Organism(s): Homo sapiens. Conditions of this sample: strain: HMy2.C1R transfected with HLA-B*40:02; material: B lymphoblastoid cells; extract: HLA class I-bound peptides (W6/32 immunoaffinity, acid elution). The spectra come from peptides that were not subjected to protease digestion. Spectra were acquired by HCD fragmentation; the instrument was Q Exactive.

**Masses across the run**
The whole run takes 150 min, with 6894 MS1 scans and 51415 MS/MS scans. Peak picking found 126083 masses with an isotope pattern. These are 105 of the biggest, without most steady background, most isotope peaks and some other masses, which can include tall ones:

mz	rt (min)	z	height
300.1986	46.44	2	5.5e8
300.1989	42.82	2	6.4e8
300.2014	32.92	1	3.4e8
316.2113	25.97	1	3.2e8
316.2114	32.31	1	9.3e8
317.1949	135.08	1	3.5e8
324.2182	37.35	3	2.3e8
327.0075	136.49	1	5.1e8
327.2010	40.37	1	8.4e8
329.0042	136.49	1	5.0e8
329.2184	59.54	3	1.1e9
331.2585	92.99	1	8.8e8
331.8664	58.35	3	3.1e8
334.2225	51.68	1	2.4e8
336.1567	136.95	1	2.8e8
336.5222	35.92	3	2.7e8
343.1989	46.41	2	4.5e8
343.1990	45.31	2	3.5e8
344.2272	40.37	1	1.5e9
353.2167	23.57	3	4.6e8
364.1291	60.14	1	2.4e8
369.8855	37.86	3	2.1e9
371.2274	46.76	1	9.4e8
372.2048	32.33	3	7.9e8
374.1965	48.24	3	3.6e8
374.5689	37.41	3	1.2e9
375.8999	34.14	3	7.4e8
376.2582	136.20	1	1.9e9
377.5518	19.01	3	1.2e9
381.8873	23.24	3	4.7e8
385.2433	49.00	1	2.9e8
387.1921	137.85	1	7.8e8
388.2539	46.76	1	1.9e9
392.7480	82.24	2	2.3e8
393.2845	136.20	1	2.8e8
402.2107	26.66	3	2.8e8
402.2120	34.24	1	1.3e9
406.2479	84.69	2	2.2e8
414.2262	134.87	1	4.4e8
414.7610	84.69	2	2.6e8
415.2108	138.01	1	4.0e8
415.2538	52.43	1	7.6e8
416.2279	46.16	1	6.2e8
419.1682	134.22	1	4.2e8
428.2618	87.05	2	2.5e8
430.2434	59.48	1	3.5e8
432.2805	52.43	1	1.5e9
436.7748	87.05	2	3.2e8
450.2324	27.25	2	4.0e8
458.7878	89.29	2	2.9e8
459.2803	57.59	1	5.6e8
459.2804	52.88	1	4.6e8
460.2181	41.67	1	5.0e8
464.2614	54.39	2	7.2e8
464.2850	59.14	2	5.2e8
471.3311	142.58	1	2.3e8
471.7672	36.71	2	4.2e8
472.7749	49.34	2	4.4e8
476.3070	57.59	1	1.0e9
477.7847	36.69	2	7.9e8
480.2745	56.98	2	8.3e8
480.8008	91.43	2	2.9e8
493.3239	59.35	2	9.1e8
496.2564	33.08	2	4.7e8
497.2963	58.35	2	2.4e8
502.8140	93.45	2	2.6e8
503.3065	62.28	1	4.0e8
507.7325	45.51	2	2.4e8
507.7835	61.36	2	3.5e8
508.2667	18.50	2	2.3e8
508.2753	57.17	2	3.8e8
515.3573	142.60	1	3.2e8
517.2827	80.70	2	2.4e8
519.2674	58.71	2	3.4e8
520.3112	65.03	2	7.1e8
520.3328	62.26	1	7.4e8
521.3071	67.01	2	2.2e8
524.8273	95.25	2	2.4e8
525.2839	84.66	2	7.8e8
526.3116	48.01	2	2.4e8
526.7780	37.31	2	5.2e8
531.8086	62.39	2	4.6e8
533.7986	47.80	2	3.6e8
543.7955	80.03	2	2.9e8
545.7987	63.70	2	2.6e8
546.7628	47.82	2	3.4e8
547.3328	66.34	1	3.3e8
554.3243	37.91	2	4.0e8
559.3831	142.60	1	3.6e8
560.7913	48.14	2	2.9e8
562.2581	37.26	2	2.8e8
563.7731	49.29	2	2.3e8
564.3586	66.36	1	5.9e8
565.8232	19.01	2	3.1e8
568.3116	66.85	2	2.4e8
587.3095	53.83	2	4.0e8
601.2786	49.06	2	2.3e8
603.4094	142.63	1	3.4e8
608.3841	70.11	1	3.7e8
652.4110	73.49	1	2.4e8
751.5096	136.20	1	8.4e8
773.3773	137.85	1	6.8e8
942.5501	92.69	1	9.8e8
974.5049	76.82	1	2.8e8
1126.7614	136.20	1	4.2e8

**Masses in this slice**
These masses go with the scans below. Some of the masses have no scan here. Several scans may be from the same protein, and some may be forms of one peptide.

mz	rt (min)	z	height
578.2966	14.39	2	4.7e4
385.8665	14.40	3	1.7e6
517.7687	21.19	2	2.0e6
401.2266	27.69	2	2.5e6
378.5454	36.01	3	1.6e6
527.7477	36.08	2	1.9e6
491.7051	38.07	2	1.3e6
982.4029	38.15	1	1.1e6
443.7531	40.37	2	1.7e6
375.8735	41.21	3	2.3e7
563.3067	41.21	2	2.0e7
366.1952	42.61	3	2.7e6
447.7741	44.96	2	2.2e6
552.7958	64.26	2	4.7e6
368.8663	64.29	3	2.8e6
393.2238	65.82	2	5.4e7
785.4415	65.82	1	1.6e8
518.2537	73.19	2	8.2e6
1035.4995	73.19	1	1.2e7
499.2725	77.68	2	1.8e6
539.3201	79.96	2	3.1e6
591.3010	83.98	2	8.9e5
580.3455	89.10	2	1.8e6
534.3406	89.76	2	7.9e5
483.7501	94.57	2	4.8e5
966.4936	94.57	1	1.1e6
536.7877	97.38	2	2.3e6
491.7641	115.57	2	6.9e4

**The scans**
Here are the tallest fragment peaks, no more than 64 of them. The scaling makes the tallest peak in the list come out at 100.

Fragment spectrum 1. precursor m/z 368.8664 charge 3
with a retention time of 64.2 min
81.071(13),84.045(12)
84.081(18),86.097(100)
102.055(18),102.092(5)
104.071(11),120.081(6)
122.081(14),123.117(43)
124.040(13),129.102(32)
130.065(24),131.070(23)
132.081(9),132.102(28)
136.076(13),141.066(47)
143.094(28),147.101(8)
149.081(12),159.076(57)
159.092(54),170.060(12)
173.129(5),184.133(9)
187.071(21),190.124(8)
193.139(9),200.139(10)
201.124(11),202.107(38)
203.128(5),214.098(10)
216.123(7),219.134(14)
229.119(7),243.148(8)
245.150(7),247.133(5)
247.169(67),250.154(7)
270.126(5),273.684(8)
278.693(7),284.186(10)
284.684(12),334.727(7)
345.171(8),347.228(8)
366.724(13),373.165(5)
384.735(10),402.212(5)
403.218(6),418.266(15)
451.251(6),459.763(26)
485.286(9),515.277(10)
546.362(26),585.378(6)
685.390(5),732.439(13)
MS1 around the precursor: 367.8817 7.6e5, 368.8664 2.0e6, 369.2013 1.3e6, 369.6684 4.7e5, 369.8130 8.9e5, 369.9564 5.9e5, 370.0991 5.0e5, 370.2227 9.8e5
Best candidate: GEWWKAKSL (prob. 99%)
Ion assignments:
84.05,E-H2O immonium
84.08,K-NH3 immonium
86.10,L/I immonium
102.06,E immonium
132.10,y1
159.08,a2
159.09,W immonium
187.07,b2
201.12,y2-H2O
219.13,y2
273.68,y5++
347.23,y3
366.72,y6++
418.27,y4
451.25,y7-NH3++
459.76,y7++
515.28,y8-H2O++
546.36,y5
732.44,y6

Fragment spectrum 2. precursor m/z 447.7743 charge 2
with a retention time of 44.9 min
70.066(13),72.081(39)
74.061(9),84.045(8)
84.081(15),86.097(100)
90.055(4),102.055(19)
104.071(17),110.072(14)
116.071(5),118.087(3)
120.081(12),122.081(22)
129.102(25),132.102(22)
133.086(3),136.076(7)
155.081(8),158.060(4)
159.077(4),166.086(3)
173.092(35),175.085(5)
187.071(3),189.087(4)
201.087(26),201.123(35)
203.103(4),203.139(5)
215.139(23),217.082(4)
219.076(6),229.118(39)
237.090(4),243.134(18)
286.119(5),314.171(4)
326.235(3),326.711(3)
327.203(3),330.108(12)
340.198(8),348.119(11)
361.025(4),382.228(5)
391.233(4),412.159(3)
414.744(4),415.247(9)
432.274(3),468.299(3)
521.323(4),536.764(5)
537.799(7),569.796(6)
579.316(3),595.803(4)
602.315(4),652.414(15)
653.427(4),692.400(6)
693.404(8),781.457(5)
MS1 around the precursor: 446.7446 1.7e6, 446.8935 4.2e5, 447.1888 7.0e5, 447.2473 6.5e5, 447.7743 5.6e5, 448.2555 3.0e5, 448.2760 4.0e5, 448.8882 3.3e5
Best candidate: LEALKHAL (prob. 99%)
Ion assignments:
84.05,E-H2O immonium
84.08,K-NH3 immonium
86.10,L/I immonium
102.06,E immonium
110.07,H immonium
132.10,y1
203.14,y2
215.14,a2
243.13,b2
314.17,b3
326.71,y6++
340.20,y3
382.23,b7++
391.23,y7++
652.41,y6
781.46,y7

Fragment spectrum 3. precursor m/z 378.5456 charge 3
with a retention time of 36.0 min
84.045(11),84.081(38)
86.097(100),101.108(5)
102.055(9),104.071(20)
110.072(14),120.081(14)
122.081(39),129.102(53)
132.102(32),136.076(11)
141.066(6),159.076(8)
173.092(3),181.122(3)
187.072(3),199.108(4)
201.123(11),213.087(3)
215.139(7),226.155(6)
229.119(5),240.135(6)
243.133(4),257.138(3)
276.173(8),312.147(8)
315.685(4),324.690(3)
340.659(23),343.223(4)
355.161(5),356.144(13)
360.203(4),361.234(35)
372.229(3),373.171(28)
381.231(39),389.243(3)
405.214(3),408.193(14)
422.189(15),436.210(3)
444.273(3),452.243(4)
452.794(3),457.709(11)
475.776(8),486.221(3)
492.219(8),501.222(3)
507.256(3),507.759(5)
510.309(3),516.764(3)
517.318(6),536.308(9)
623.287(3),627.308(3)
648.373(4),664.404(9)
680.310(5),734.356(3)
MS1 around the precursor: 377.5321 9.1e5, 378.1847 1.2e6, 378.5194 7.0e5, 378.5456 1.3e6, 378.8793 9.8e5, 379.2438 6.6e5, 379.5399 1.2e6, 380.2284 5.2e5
Best candidate: KEDPKFKEL (prob. 95%)
Ion assignments:
84.05,E-H2O immonium
84.08,K-NH3 immonium
86.10,L/I immonium
101.11,a1
102.06,E immonium
120.08,F immonium
132.10,y1
240.14,b2-H2O
243.13,y2-H2O
355.16,b3-H2O
356.14,b3-NH3
372.23,y6-H2O++
373.17,b3
381.23,y6++
389.24,y3
405.21,internal-FKE
536.31,y4
664.40,y5

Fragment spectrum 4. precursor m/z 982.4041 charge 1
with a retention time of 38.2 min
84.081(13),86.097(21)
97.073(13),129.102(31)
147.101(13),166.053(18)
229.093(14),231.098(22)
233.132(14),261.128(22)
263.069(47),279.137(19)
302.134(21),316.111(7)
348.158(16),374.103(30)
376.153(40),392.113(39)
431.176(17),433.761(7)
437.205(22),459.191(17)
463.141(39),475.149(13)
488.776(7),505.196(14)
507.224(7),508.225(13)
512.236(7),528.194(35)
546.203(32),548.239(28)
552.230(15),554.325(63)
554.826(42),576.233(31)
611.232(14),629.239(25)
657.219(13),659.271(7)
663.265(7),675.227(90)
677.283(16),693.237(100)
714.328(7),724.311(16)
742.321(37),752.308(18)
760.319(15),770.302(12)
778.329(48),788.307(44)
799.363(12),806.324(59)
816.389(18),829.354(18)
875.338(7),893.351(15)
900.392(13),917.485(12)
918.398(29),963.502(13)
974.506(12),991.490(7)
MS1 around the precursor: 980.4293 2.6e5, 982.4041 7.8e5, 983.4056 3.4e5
Best candidate: TEAEDM[+15.9949]ISA (prob. 99%)
Ion assignments:
86.10,L/I immonium
231.10,b2
302.13,b3
316.11,internal-AED
348.16,internal-M[+15.9949]IS
374.10,internal-EDM[+15.9949]-H2O
376.15,internal-DM[+15.9949]I
392.11,internal-EDM[+15.9949]
431.18,b4
437.21,y4
505.20,internal-EDM[+15.9949]I
528.19,b5-H2O
546.20,b5
552.23,y5
629.24,b6-CH4SO
663.27,y6-H2O
675.23,b6-H2O
693.24,b6
742.32,b7-CH4SO
752.31,y7
778.33,a7
788.31,b7-H2O
806.32,b7
829.35,b8-CH4SO
875.34,b8-H2O
893.35,b8
918.40,precursor-CH4SO

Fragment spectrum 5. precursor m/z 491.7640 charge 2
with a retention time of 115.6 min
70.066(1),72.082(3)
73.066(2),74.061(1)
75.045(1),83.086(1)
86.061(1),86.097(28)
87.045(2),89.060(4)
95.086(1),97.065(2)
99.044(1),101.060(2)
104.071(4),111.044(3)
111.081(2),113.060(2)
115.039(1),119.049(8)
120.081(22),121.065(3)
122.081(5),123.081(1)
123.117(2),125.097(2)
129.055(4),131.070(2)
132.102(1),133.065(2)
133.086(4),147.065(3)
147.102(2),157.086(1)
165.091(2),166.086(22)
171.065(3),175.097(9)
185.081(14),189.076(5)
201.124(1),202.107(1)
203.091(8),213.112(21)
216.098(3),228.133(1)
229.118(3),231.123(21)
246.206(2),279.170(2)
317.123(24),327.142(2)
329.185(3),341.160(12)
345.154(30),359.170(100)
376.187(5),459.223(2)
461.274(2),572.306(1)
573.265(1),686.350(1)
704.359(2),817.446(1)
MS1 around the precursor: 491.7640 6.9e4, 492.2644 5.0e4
Best candidate: LDFITNIF (prob. 70%)
Ion assignments:
74.06,T immonium
86.10,L/I immonium
120.08,F immonium
166.09,y1
201.12,a2
229.12,b2
279.17,y2
329.19,internal-ITN
376.19,b3
572.31,b5-H2O
686.35,b6-H2O
704.36,b6
817.45,b7

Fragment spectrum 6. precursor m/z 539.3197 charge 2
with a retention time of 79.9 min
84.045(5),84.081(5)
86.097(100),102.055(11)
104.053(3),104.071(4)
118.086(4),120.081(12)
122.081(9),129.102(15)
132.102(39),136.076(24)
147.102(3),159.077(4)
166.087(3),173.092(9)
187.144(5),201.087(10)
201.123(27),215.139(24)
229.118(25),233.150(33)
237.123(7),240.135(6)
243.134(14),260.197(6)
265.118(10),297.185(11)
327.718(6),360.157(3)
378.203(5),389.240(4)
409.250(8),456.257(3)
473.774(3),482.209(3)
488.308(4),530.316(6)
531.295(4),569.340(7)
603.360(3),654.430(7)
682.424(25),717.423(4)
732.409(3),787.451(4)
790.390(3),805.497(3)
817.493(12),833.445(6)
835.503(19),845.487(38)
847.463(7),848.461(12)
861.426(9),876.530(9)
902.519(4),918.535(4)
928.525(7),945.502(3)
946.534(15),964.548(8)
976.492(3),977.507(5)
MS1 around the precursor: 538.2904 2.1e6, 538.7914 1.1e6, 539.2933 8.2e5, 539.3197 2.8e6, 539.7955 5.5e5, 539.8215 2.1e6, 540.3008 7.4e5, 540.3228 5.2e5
Best candidate: LEGRLIYTL (prob. 99%)
Ion assignments:
84.05,E-H2O immonium
86.10,L/I immonium
102.06,E immonium
132.10,y1
136.08,Y immonium
215.14,a2
233.15,y2
237.12,internal-YT-CO
243.13,b2
265.12,internal-YT
378.20,y3-H2O
409.25,y7-H2O++
456.26,b4
473.77,b8++
530.32,precursor-H2O++
569.34,b5
654.43,a6
682.42,b6
817.49,y7-H2O
835.50,y7
845.49,b7
918.54,a8
928.53,b8-H2O
946.53,b8
964.55,y8

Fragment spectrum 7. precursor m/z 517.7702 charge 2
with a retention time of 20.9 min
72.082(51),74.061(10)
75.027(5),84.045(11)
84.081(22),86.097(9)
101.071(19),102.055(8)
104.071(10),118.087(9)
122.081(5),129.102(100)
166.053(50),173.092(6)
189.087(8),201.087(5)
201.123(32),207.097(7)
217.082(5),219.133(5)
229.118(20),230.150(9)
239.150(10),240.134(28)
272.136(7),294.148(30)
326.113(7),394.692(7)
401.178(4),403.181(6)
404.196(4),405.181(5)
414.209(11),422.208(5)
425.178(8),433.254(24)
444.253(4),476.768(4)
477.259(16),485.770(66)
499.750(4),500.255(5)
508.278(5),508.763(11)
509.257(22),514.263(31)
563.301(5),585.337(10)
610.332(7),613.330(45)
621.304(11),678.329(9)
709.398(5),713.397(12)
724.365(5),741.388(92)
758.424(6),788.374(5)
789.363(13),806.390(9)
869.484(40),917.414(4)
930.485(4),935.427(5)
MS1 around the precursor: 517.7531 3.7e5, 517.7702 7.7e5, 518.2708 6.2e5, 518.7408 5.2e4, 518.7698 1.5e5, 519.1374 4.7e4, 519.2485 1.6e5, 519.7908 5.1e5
Best candidate: RDIEVQKM[+15.9949] (prob. 99%)
Ion assignments:
72.08,V immonium
84.05,E-H2O immonium
84.08,K-NH3 immonium
86.10,L/I immonium
101.07,Q immonium
102.06,E immonium
166.05,y1
230.15,y2-CH4SO
272.14,b2
294.15,y2
404.20,y3-H2O
405.18,y3-NH3
422.21,y3
485.77,precursor-CH4SO++
508.76,precursor-H2O++
509.26,precursor-NH3++
514.26,b4
585.34,a5
613.33,b5
713.40,a6
724.37,b6-NH3
741.39,b6
869.48,b7

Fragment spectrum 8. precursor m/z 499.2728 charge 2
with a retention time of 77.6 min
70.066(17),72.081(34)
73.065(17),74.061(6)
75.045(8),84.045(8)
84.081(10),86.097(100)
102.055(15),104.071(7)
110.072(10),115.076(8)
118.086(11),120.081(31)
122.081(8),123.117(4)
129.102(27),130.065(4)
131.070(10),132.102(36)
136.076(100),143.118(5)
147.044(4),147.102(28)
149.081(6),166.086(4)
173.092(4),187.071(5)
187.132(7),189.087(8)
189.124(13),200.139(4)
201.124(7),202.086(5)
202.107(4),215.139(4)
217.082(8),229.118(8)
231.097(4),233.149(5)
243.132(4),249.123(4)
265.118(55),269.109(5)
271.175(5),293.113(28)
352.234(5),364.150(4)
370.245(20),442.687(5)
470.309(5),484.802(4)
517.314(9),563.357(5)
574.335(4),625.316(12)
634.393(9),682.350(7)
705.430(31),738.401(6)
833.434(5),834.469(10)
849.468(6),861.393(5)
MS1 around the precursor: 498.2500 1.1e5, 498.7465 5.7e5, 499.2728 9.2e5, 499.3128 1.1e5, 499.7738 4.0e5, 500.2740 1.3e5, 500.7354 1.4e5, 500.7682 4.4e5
Best candidate: YEAAKVFGL (prob. 99%)
Ion assignments:
72.08,V immonium
84.05,E-H2O immonium
84.08,K-NH3 immonium
86.10,L/I immonium
102.06,E immonium
120.08,F immonium
132.10,y1
136.08,Y immonium
189.12,y2
200.14,internal-AK
265.12,a2
271.18,internal-AAK
293.11,b2
364.15,b3
370.25,internal-AAKV
563.36,y5
634.39,y6
705.43,y7
834.47,y8

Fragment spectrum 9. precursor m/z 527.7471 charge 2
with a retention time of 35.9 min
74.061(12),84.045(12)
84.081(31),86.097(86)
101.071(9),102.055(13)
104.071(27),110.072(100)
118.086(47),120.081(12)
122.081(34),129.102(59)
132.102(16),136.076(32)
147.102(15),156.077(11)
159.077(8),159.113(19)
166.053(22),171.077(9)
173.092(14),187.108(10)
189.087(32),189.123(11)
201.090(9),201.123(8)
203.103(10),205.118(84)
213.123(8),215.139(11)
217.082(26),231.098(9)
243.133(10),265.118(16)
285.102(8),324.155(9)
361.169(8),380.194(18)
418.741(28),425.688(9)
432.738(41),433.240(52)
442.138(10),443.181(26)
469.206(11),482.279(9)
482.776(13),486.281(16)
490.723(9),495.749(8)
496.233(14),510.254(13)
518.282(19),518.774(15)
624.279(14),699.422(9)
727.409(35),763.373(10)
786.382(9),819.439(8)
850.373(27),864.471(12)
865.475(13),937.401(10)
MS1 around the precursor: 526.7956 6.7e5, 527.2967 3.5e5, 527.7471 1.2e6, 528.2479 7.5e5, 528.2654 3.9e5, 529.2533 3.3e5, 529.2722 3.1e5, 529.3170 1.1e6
Best candidate: IEHM[+15.9949]PPESV (prob. 99%)
Ion assignments:
84.05,E-H2O immonium
86.10,L/I immonium
102.06,E immonium
110.07,H immonium
118.09,y1
187.11,y2-H2O
205.12,y2
215.14,a2
243.13,b2
324.16,internal-PPE
361.17,b6++
380.19,b3
425.69,b7++
469.21,b8++
495.75,precursor-CH4SO++
510.25,y5-H2O
624.28,b5
850.37,b7
937.40,b8

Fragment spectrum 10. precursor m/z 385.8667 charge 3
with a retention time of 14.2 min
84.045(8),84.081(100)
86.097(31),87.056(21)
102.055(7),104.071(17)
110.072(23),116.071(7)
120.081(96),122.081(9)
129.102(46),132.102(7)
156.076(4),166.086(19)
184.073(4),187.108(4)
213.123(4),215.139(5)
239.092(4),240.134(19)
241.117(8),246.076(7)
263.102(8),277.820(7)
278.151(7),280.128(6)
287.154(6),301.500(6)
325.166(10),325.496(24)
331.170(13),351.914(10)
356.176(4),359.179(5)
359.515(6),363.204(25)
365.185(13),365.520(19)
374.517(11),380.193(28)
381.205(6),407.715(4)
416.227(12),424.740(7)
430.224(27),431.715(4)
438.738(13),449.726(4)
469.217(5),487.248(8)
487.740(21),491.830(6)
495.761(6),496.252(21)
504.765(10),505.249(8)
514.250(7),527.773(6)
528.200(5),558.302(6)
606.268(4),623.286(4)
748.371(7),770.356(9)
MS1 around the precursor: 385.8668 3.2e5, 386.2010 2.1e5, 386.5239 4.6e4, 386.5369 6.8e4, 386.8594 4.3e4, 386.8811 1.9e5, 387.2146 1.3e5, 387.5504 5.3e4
Best candidate: KEKPQQHNF (prob. 99%)
Ion assignments:
84.05,E-H2O immonium
84.08,K-NH3 immonium
87.06,N immonium
102.06,E immonium
110.07,H immonium
120.08,F immonium
166.09,y1
240.13,b2-H2O
241.12,b2-NH3
263.10,y2-NH3
280.13,y2
380.19,precursor-NH3+++
430.22,b7-NH3++
438.74,b7++
449.73,y7++
487.25,b8-NH3++
495.76,b8++
505.25,y8-H2O++
514.25,y8++
770.36,y6

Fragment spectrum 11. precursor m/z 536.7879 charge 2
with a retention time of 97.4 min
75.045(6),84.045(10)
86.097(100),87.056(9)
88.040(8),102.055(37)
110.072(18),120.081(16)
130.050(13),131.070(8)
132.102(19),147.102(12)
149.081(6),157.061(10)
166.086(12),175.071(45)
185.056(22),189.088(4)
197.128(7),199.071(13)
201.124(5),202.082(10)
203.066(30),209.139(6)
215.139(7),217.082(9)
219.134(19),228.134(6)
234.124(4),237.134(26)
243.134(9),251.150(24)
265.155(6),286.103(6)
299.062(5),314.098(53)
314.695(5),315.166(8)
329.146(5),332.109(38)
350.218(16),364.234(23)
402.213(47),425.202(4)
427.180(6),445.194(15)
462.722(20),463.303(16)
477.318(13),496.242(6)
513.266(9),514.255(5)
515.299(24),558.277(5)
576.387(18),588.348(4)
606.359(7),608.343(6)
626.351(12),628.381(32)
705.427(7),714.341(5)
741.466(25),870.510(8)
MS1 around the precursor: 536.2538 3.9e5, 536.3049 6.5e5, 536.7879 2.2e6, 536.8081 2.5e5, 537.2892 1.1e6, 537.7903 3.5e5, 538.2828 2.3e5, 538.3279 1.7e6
Best candidate: DSELLIHVF (prob. 98%)
Ion assignments:
84.05,E-H2O immonium
86.10,L/I immonium
88.04,a1
102.06,E immonium
110.07,H immonium
120.08,F immonium
166.09,y1
175.07,a2
185.06,b2-H2O
189.09,internal-SE-CO
199.07,internal-SE-H2O
203.07,b2
209.14,internal-HV-CO
215.14,internal-EL-CO
217.08,internal-SE
237.13,internal-HV
243.13,internal-EL
251.15,internal-IH
265.16,y2
314.10,b3-H2O
314.70,y5++
332.11,b3
350.22,internal-IHV
364.23,internal-LIH
402.21,y3
427.18,b4-H2O
445.19,b4
463.30,internal-LIHV
477.32,internal-LLIH
515.30,y4
558.28,b5
628.38,y5
741.47,y6
870.51,y7

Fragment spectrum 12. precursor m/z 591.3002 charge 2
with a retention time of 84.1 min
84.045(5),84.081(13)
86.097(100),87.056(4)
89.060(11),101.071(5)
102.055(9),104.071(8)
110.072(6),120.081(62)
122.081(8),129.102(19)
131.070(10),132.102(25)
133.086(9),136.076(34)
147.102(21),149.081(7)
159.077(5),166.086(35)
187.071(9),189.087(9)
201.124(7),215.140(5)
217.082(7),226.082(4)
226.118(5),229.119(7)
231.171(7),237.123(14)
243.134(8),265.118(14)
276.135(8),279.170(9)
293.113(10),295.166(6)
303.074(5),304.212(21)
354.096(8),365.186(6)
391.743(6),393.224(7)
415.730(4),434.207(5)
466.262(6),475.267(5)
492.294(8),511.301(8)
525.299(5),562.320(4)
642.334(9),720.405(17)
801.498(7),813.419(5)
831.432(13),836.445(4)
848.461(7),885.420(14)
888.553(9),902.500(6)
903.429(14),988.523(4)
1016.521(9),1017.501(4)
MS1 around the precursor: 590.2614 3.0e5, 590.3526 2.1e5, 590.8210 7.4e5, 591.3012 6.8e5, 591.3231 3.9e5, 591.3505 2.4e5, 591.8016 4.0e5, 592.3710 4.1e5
Best candidate: GEFQEVVRAF (prob. 99%)
Ion assignments:
84.05,E-H2O immonium
101.07,Q immonium
102.06,E immonium
120.08,F immonium
159.08,a2
166.09,y1
187.07,b2
237.12,y2
393.22,y3
415.73,y7-H2O++
475.27,y4-NH3
492.29,y4
720.41,y6
831.43,y7-NH3
848.46,y7
988.52,a9
1016.52,b9

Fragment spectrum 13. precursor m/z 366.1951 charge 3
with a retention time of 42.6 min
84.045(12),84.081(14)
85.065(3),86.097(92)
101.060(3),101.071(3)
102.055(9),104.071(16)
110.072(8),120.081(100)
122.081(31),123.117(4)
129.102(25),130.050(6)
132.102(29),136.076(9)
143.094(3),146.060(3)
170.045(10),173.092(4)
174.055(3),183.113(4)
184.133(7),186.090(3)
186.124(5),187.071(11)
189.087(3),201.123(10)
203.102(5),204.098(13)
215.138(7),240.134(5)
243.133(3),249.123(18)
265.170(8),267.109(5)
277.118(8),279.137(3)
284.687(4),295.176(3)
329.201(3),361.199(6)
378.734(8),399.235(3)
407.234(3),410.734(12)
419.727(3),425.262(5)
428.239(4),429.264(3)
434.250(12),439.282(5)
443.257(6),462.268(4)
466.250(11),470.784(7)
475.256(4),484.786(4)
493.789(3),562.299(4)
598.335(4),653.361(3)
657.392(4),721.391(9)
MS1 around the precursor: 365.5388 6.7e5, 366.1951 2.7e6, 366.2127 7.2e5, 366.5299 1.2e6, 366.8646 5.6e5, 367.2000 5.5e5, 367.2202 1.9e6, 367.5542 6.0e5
Best candidate: FEVGKEKM[+15.9949]L (prob. 99%)
Ion assignments:
84.05,E-H2O immonium
84.08,K-NH3 immonium
86.10,L/I immonium
102.06,E immonium
120.08,F immonium
132.10,y1
186.12,internal-GK
215.14,y2-CH4SO
249.12,a2
277.12,b2
279.14,y2
329.20,y6-CH4SO++
361.20,y6++
378.73,y7-CH4SO++
407.23,y3
410.73,y7++
443.26,y8-CH4SO++
466.25,y8-H2O++
475.26,y8++
657.39,y6-CH4SO
721.39,y6

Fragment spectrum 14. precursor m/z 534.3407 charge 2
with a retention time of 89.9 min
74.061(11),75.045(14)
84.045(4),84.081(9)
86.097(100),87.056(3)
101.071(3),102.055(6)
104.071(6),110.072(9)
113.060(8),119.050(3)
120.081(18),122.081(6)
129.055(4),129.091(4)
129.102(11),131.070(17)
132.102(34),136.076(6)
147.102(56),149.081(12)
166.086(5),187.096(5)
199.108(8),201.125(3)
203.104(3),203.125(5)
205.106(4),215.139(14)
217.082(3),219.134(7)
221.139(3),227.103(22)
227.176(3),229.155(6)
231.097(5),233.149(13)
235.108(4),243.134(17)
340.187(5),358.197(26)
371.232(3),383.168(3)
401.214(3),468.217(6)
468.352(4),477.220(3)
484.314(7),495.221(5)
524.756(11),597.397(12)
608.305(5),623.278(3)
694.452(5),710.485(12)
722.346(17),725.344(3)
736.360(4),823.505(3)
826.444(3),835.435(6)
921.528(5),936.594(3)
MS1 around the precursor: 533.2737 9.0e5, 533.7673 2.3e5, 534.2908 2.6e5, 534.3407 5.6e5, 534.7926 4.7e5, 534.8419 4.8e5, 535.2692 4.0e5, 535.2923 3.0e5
Best candidate: LEKIIIPEI (prob. 90%)
Ion assignments:
84.05,E-H2O immonium
84.08,K-NH3 immonium
86.10,L/I immonium
102.06,E immonium
132.10,y1
215.14,a2
243.13,b2
340.19,y3-H2O
358.20,y3
371.23,b3
468.35,internal-KIII
484.31,b4
597.40,b5
710.49,b6
Looks chimeric with: HEDLLNITL (2+, m/z 534.29): y2 233.15, b4 495.22, b5 608.31, b6 722.35, b7 835.44

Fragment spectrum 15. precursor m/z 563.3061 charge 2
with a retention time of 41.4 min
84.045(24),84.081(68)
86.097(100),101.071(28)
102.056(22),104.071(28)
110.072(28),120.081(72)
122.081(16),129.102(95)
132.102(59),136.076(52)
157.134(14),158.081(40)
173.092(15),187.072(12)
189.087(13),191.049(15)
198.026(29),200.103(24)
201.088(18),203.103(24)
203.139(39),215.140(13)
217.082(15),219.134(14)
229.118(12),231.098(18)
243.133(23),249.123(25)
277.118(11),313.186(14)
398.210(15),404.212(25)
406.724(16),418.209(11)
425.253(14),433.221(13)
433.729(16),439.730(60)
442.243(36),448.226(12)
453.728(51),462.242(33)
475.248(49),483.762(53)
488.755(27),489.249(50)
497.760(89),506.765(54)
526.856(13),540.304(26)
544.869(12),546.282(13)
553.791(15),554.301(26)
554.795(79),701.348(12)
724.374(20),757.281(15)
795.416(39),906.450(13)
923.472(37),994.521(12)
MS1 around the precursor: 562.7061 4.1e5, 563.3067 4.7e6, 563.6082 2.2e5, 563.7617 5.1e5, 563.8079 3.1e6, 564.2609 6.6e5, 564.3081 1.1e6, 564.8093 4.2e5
Best candidate: FERKYAQAI (prob. 99%)
Ion assignments:
84.05,E-H2O immonium
84.08,K-NH3 immonium
86.10,L/I immonium
101.07,Q immonium
102.06,E immonium
120.08,F immonium
132.10,y1
136.08,Y immonium
200.10,internal-AQ
203.14,y2
249.12,a2
277.12,b2
313.19,y3-H2O
398.21,b6++
425.25,y7++
433.22,b3
453.73,b7-NH3++
462.24,b7++
488.76,b8-H2O++
489.25,b8-NH3++
497.76,b8++
554.30,precursor-H2O++
554.80,precursor-NH3++
724.37,b5
795.42,b6
906.45,b7-NH3
923.47,b7
994.52,b8

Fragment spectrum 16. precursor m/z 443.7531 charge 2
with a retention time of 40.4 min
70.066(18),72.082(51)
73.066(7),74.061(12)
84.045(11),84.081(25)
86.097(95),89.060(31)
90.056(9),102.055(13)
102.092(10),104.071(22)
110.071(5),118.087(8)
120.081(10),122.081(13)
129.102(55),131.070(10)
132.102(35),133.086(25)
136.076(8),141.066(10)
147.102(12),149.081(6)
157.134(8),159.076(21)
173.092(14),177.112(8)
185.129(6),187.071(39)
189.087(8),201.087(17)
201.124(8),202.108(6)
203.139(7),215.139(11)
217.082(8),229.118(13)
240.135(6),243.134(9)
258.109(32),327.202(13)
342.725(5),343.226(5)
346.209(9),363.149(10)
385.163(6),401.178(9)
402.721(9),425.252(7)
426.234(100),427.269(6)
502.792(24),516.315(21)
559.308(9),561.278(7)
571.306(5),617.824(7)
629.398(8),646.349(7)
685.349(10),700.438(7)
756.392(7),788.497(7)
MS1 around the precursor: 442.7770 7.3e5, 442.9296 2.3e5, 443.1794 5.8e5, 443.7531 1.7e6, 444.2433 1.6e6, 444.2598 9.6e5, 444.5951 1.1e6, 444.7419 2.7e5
Best candidate: GEALGLKQA (prob. 99%)
Ion assignments:
84.05,E-H2O immonium
84.08,K-NH3 immonium
86.10,L/I immonium
90.06,y1
102.06,E immonium
159.08,a2
187.07,b2
201.09,y2-NH3
258.11,b3
346.21,y3
427.27,internal-GLKQ
516.32,y5
629.40,y6
700.44,y7

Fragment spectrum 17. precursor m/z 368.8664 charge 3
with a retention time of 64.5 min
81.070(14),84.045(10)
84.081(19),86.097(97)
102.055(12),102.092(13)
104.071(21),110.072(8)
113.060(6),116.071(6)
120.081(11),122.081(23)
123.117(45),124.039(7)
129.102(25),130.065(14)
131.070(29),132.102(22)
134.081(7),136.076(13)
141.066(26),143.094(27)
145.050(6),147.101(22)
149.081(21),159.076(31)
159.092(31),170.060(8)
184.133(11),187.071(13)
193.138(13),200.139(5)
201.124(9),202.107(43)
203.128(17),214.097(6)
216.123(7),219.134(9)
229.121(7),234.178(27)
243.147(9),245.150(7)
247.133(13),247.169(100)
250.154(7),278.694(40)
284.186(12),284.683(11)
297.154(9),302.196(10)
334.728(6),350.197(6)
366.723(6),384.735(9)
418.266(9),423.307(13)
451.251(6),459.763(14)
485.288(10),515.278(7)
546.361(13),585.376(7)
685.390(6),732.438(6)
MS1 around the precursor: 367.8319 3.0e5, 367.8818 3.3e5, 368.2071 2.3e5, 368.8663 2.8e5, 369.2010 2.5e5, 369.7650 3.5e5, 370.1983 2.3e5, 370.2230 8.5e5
The same precursor as scan 1 and at about the same time. Recurring here: that scan's b2, y1, y2, y4, y5, y6, y6++ and y7++.
Best candidate: GEWWKAKSL (prob. 99%)
Ion assignments:
84.05,E-H2O immonium
84.08,K-NH3 immonium
86.10,L/I immonium
102.06,E immonium
132.10,y1
159.08,a2
159.09,W immonium
187.07,b2
201.12,y2-H2O
219.13,y2
366.72,y6++
418.27,y4
451.25,y7-NH3++
459.76,y7++
515.28,y8-H2O++
546.36,y5
732.44,y6

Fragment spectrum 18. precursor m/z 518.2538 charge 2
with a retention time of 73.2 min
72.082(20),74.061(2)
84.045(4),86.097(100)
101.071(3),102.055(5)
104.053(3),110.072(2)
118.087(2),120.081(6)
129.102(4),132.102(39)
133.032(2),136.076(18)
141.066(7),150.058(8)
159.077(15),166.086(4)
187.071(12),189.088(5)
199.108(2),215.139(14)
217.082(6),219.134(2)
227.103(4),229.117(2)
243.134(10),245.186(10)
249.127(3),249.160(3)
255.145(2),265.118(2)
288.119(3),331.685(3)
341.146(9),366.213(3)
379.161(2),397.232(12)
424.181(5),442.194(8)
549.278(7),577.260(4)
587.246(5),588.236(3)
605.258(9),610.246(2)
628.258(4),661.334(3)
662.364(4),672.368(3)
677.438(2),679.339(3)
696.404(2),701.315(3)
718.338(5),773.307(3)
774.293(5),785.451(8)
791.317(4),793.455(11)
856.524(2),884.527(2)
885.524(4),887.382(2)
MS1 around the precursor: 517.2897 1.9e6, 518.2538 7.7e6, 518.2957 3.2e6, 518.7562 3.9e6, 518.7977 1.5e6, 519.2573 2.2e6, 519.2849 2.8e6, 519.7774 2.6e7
Best candidate: GEPENTYIL (prob. 95%)
Ion assignments:
74.06,T immonium
84.05,E-H2O immonium
86.10,L/I immonium
102.06,E immonium
132.10,y1
136.08,Y immonium
159.08,a2
187.07,b2
199.11,internal-EP-CO
227.10,internal-EP
245.19,y2
265.12,internal-TY
341.15,internal-PEN
379.16,internal-NTY
442.19,internal-PENT
605.26,internal-PENTY
610.25,b6-H2O
628.26,b6
718.34,internal-PENTYI
773.31,b7-H2O
774.29,b7-NH3
791.32,b7
887.38,b8-NH3

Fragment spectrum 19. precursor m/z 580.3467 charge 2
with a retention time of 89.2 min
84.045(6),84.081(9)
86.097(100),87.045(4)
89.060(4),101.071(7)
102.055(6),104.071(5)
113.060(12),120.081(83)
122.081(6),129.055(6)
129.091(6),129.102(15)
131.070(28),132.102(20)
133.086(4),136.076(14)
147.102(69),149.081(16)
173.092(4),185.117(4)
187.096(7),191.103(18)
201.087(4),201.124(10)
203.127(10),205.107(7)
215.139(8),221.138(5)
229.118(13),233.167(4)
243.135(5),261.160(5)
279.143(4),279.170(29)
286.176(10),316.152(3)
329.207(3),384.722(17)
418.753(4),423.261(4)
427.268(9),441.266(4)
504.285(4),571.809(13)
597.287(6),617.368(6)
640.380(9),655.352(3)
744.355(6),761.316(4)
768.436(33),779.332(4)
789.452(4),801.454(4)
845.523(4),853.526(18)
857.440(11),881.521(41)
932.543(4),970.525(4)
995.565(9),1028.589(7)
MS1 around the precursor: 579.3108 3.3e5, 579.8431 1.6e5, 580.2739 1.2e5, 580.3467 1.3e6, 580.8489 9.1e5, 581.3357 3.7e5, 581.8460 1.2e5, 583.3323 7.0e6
Best candidate: IERLQQIFL (prob. 99%)
Ion assignments:
84.05,E-H2O immonium
86.10,L/I immonium
101.07,Q immonium
102.06,E immonium
120.08,F immonium
132.10,y1
215.14,a2
243.14,b2
261.16,y2-H2O
279.17,y2
384.72,b6++
441.27,b7++
640.38,b5
768.44,b6
853.53,a7
881.52,b7
1028.59,b8

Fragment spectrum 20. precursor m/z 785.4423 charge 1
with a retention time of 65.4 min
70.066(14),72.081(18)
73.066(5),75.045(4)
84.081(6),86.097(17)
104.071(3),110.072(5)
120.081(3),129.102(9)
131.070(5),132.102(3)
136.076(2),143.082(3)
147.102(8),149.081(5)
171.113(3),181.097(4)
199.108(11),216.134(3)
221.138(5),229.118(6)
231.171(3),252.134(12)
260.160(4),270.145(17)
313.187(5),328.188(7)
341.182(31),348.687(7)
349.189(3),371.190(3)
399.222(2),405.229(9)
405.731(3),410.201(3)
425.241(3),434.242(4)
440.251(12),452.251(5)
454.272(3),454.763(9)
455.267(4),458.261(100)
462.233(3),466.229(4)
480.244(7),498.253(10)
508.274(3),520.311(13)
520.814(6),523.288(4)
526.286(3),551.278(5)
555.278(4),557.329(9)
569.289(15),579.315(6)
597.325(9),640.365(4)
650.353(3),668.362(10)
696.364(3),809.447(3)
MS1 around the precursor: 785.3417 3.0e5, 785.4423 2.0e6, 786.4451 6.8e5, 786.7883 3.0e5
Best candidate: LDVPTAAV (prob. 99%)
Ion assignments:
70.07,P immonium
72.08,V immonium
86.10,L/I immonium
143.08,internal-AA
171.11,y2-H2O
181.10,internal-PT-H2O
199.11,internal-PT
229.12,b2
252.13,internal-PTA-H2O
260.16,y3
270.15,internal-PTA
328.19,b3
341.18,internal-PTAA
425.24,b4
440.25,y5-H2O
458.26,y5
508.27,b5-H2O
526.29,b5
557.33,y6
579.32,b6-H2O
597.33,b6
640.37,a7
650.35,b7-H2O
668.36,b7

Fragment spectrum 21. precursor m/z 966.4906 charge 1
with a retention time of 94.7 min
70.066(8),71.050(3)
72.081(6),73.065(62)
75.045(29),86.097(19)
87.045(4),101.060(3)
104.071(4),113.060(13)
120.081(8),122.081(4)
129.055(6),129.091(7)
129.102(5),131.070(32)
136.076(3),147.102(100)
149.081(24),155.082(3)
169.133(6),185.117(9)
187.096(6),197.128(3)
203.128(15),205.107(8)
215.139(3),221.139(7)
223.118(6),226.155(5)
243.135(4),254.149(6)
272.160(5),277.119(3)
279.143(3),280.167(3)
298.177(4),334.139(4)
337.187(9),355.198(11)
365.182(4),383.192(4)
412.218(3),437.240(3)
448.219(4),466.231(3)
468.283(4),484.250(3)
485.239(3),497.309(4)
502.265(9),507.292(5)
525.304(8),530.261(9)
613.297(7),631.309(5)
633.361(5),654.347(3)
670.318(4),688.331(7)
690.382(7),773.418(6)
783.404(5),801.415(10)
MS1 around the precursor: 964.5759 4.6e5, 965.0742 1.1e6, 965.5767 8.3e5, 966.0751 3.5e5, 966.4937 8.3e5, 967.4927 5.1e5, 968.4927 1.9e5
Best candidate: FEGPVTGIF (prob. 99%)
Ion assignments:
70.07,P immonium
72.08,V immonium
86.10,L/I immonium
120.08,F immonium
277.12,b2
334.14,b3
437.24,y4
502.27,a5
530.26,b5
613.30,b6-H2O
631.31,b6
633.36,y6
670.32,b7-H2O
688.33,b7
690.38,y7
773.42,a8
783.40,b8-H2O
801.42,b8

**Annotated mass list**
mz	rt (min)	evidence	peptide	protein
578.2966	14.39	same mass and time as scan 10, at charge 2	KEKPQQHNF	TBL2
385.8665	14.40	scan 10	KEKPQQHNF	TBL2
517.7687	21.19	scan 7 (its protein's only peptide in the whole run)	RDIEVQKM[+15.9949]	PPFIBP1 (rests on one peptide)
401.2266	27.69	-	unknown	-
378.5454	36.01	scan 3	KEDPKFKEL	PARVB
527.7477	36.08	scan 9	IEHM[+15.9949]PPESV	CSE1L
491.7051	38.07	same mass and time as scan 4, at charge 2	TEAEDM[+15.9949]ISA	BAZ1B
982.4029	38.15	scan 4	TEAEDM[+15.9949]ISA	BAZ1B
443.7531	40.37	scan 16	GEALGLKQA	GTF2I
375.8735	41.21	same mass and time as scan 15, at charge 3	FERKYAQAI	GTF2I
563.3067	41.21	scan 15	FERKYAQAI	GTF2I
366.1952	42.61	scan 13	FEVGKEKM[+15.9949]L	BAZ1B
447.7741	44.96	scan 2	LEALKHAL	COPS4
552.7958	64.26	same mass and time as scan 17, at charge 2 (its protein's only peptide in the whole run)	GEWWKAKSL	LYN (rests on one peptide)
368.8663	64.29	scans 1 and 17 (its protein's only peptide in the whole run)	GEWWKAKSL	LYN (rests on one peptide)
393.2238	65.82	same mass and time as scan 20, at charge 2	LDVPTAAV	IFI30
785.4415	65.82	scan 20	LDVPTAAV	IFI30
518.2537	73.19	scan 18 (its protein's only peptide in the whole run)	GEPENTYIL	DYNLT2B (rests on one peptide)
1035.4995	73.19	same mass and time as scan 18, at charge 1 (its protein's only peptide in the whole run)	GEPENTYIL	DYNLT2B (rests on one peptide)
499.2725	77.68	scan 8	YEAAKVFGL	IARS1
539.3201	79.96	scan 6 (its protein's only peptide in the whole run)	LEGRLIYTL	POC1B (rests on one peptide)
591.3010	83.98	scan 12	GEFQEVVRAF	TBL2 (or a close relative)
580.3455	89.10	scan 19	IERLQQIFL	NCBP1
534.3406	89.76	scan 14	LEKIIIPEI	CSE1L
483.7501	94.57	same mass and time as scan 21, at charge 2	FEGPVTGIF	CSE1L
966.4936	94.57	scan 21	FEGPVTGIF	CSE1L
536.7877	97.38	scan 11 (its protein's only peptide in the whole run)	DSELLIHVF	PRKCI (rests on one peptide)
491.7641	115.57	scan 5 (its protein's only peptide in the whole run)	LDFITNIF (uncertain)	PIP4K2C, if the peptide is right (rests on one peptide)

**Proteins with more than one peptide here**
- Scans 4 and 13: 2 peptides of Tyrosine-protein kinase BAZ1B (BAZ1B, Q9UIG0). These scans cover residues 122-130 and 833-841 of its 1483 residues.
- Scans 9, 14 and 21: 3 peptides of Exportin-2 (CSE1L, P55060). These scans cover residues 397-405, 755-763 and 822-830 of its 971 residues.
- Scans 10 and 12: 2 peptides of Transducin beta-like protein 2 (TBL2, Q9Y4P3). These scans cover residues 69-77 and 264-273 of its 447 residues. 1 of the peptides could also come from a close relative.
- Scans 15 and 16: 2 peptides of General transcription factor II-I (GTF2I, P78347). These scans cover residues 369-377 and 746-754 of its 998 residues.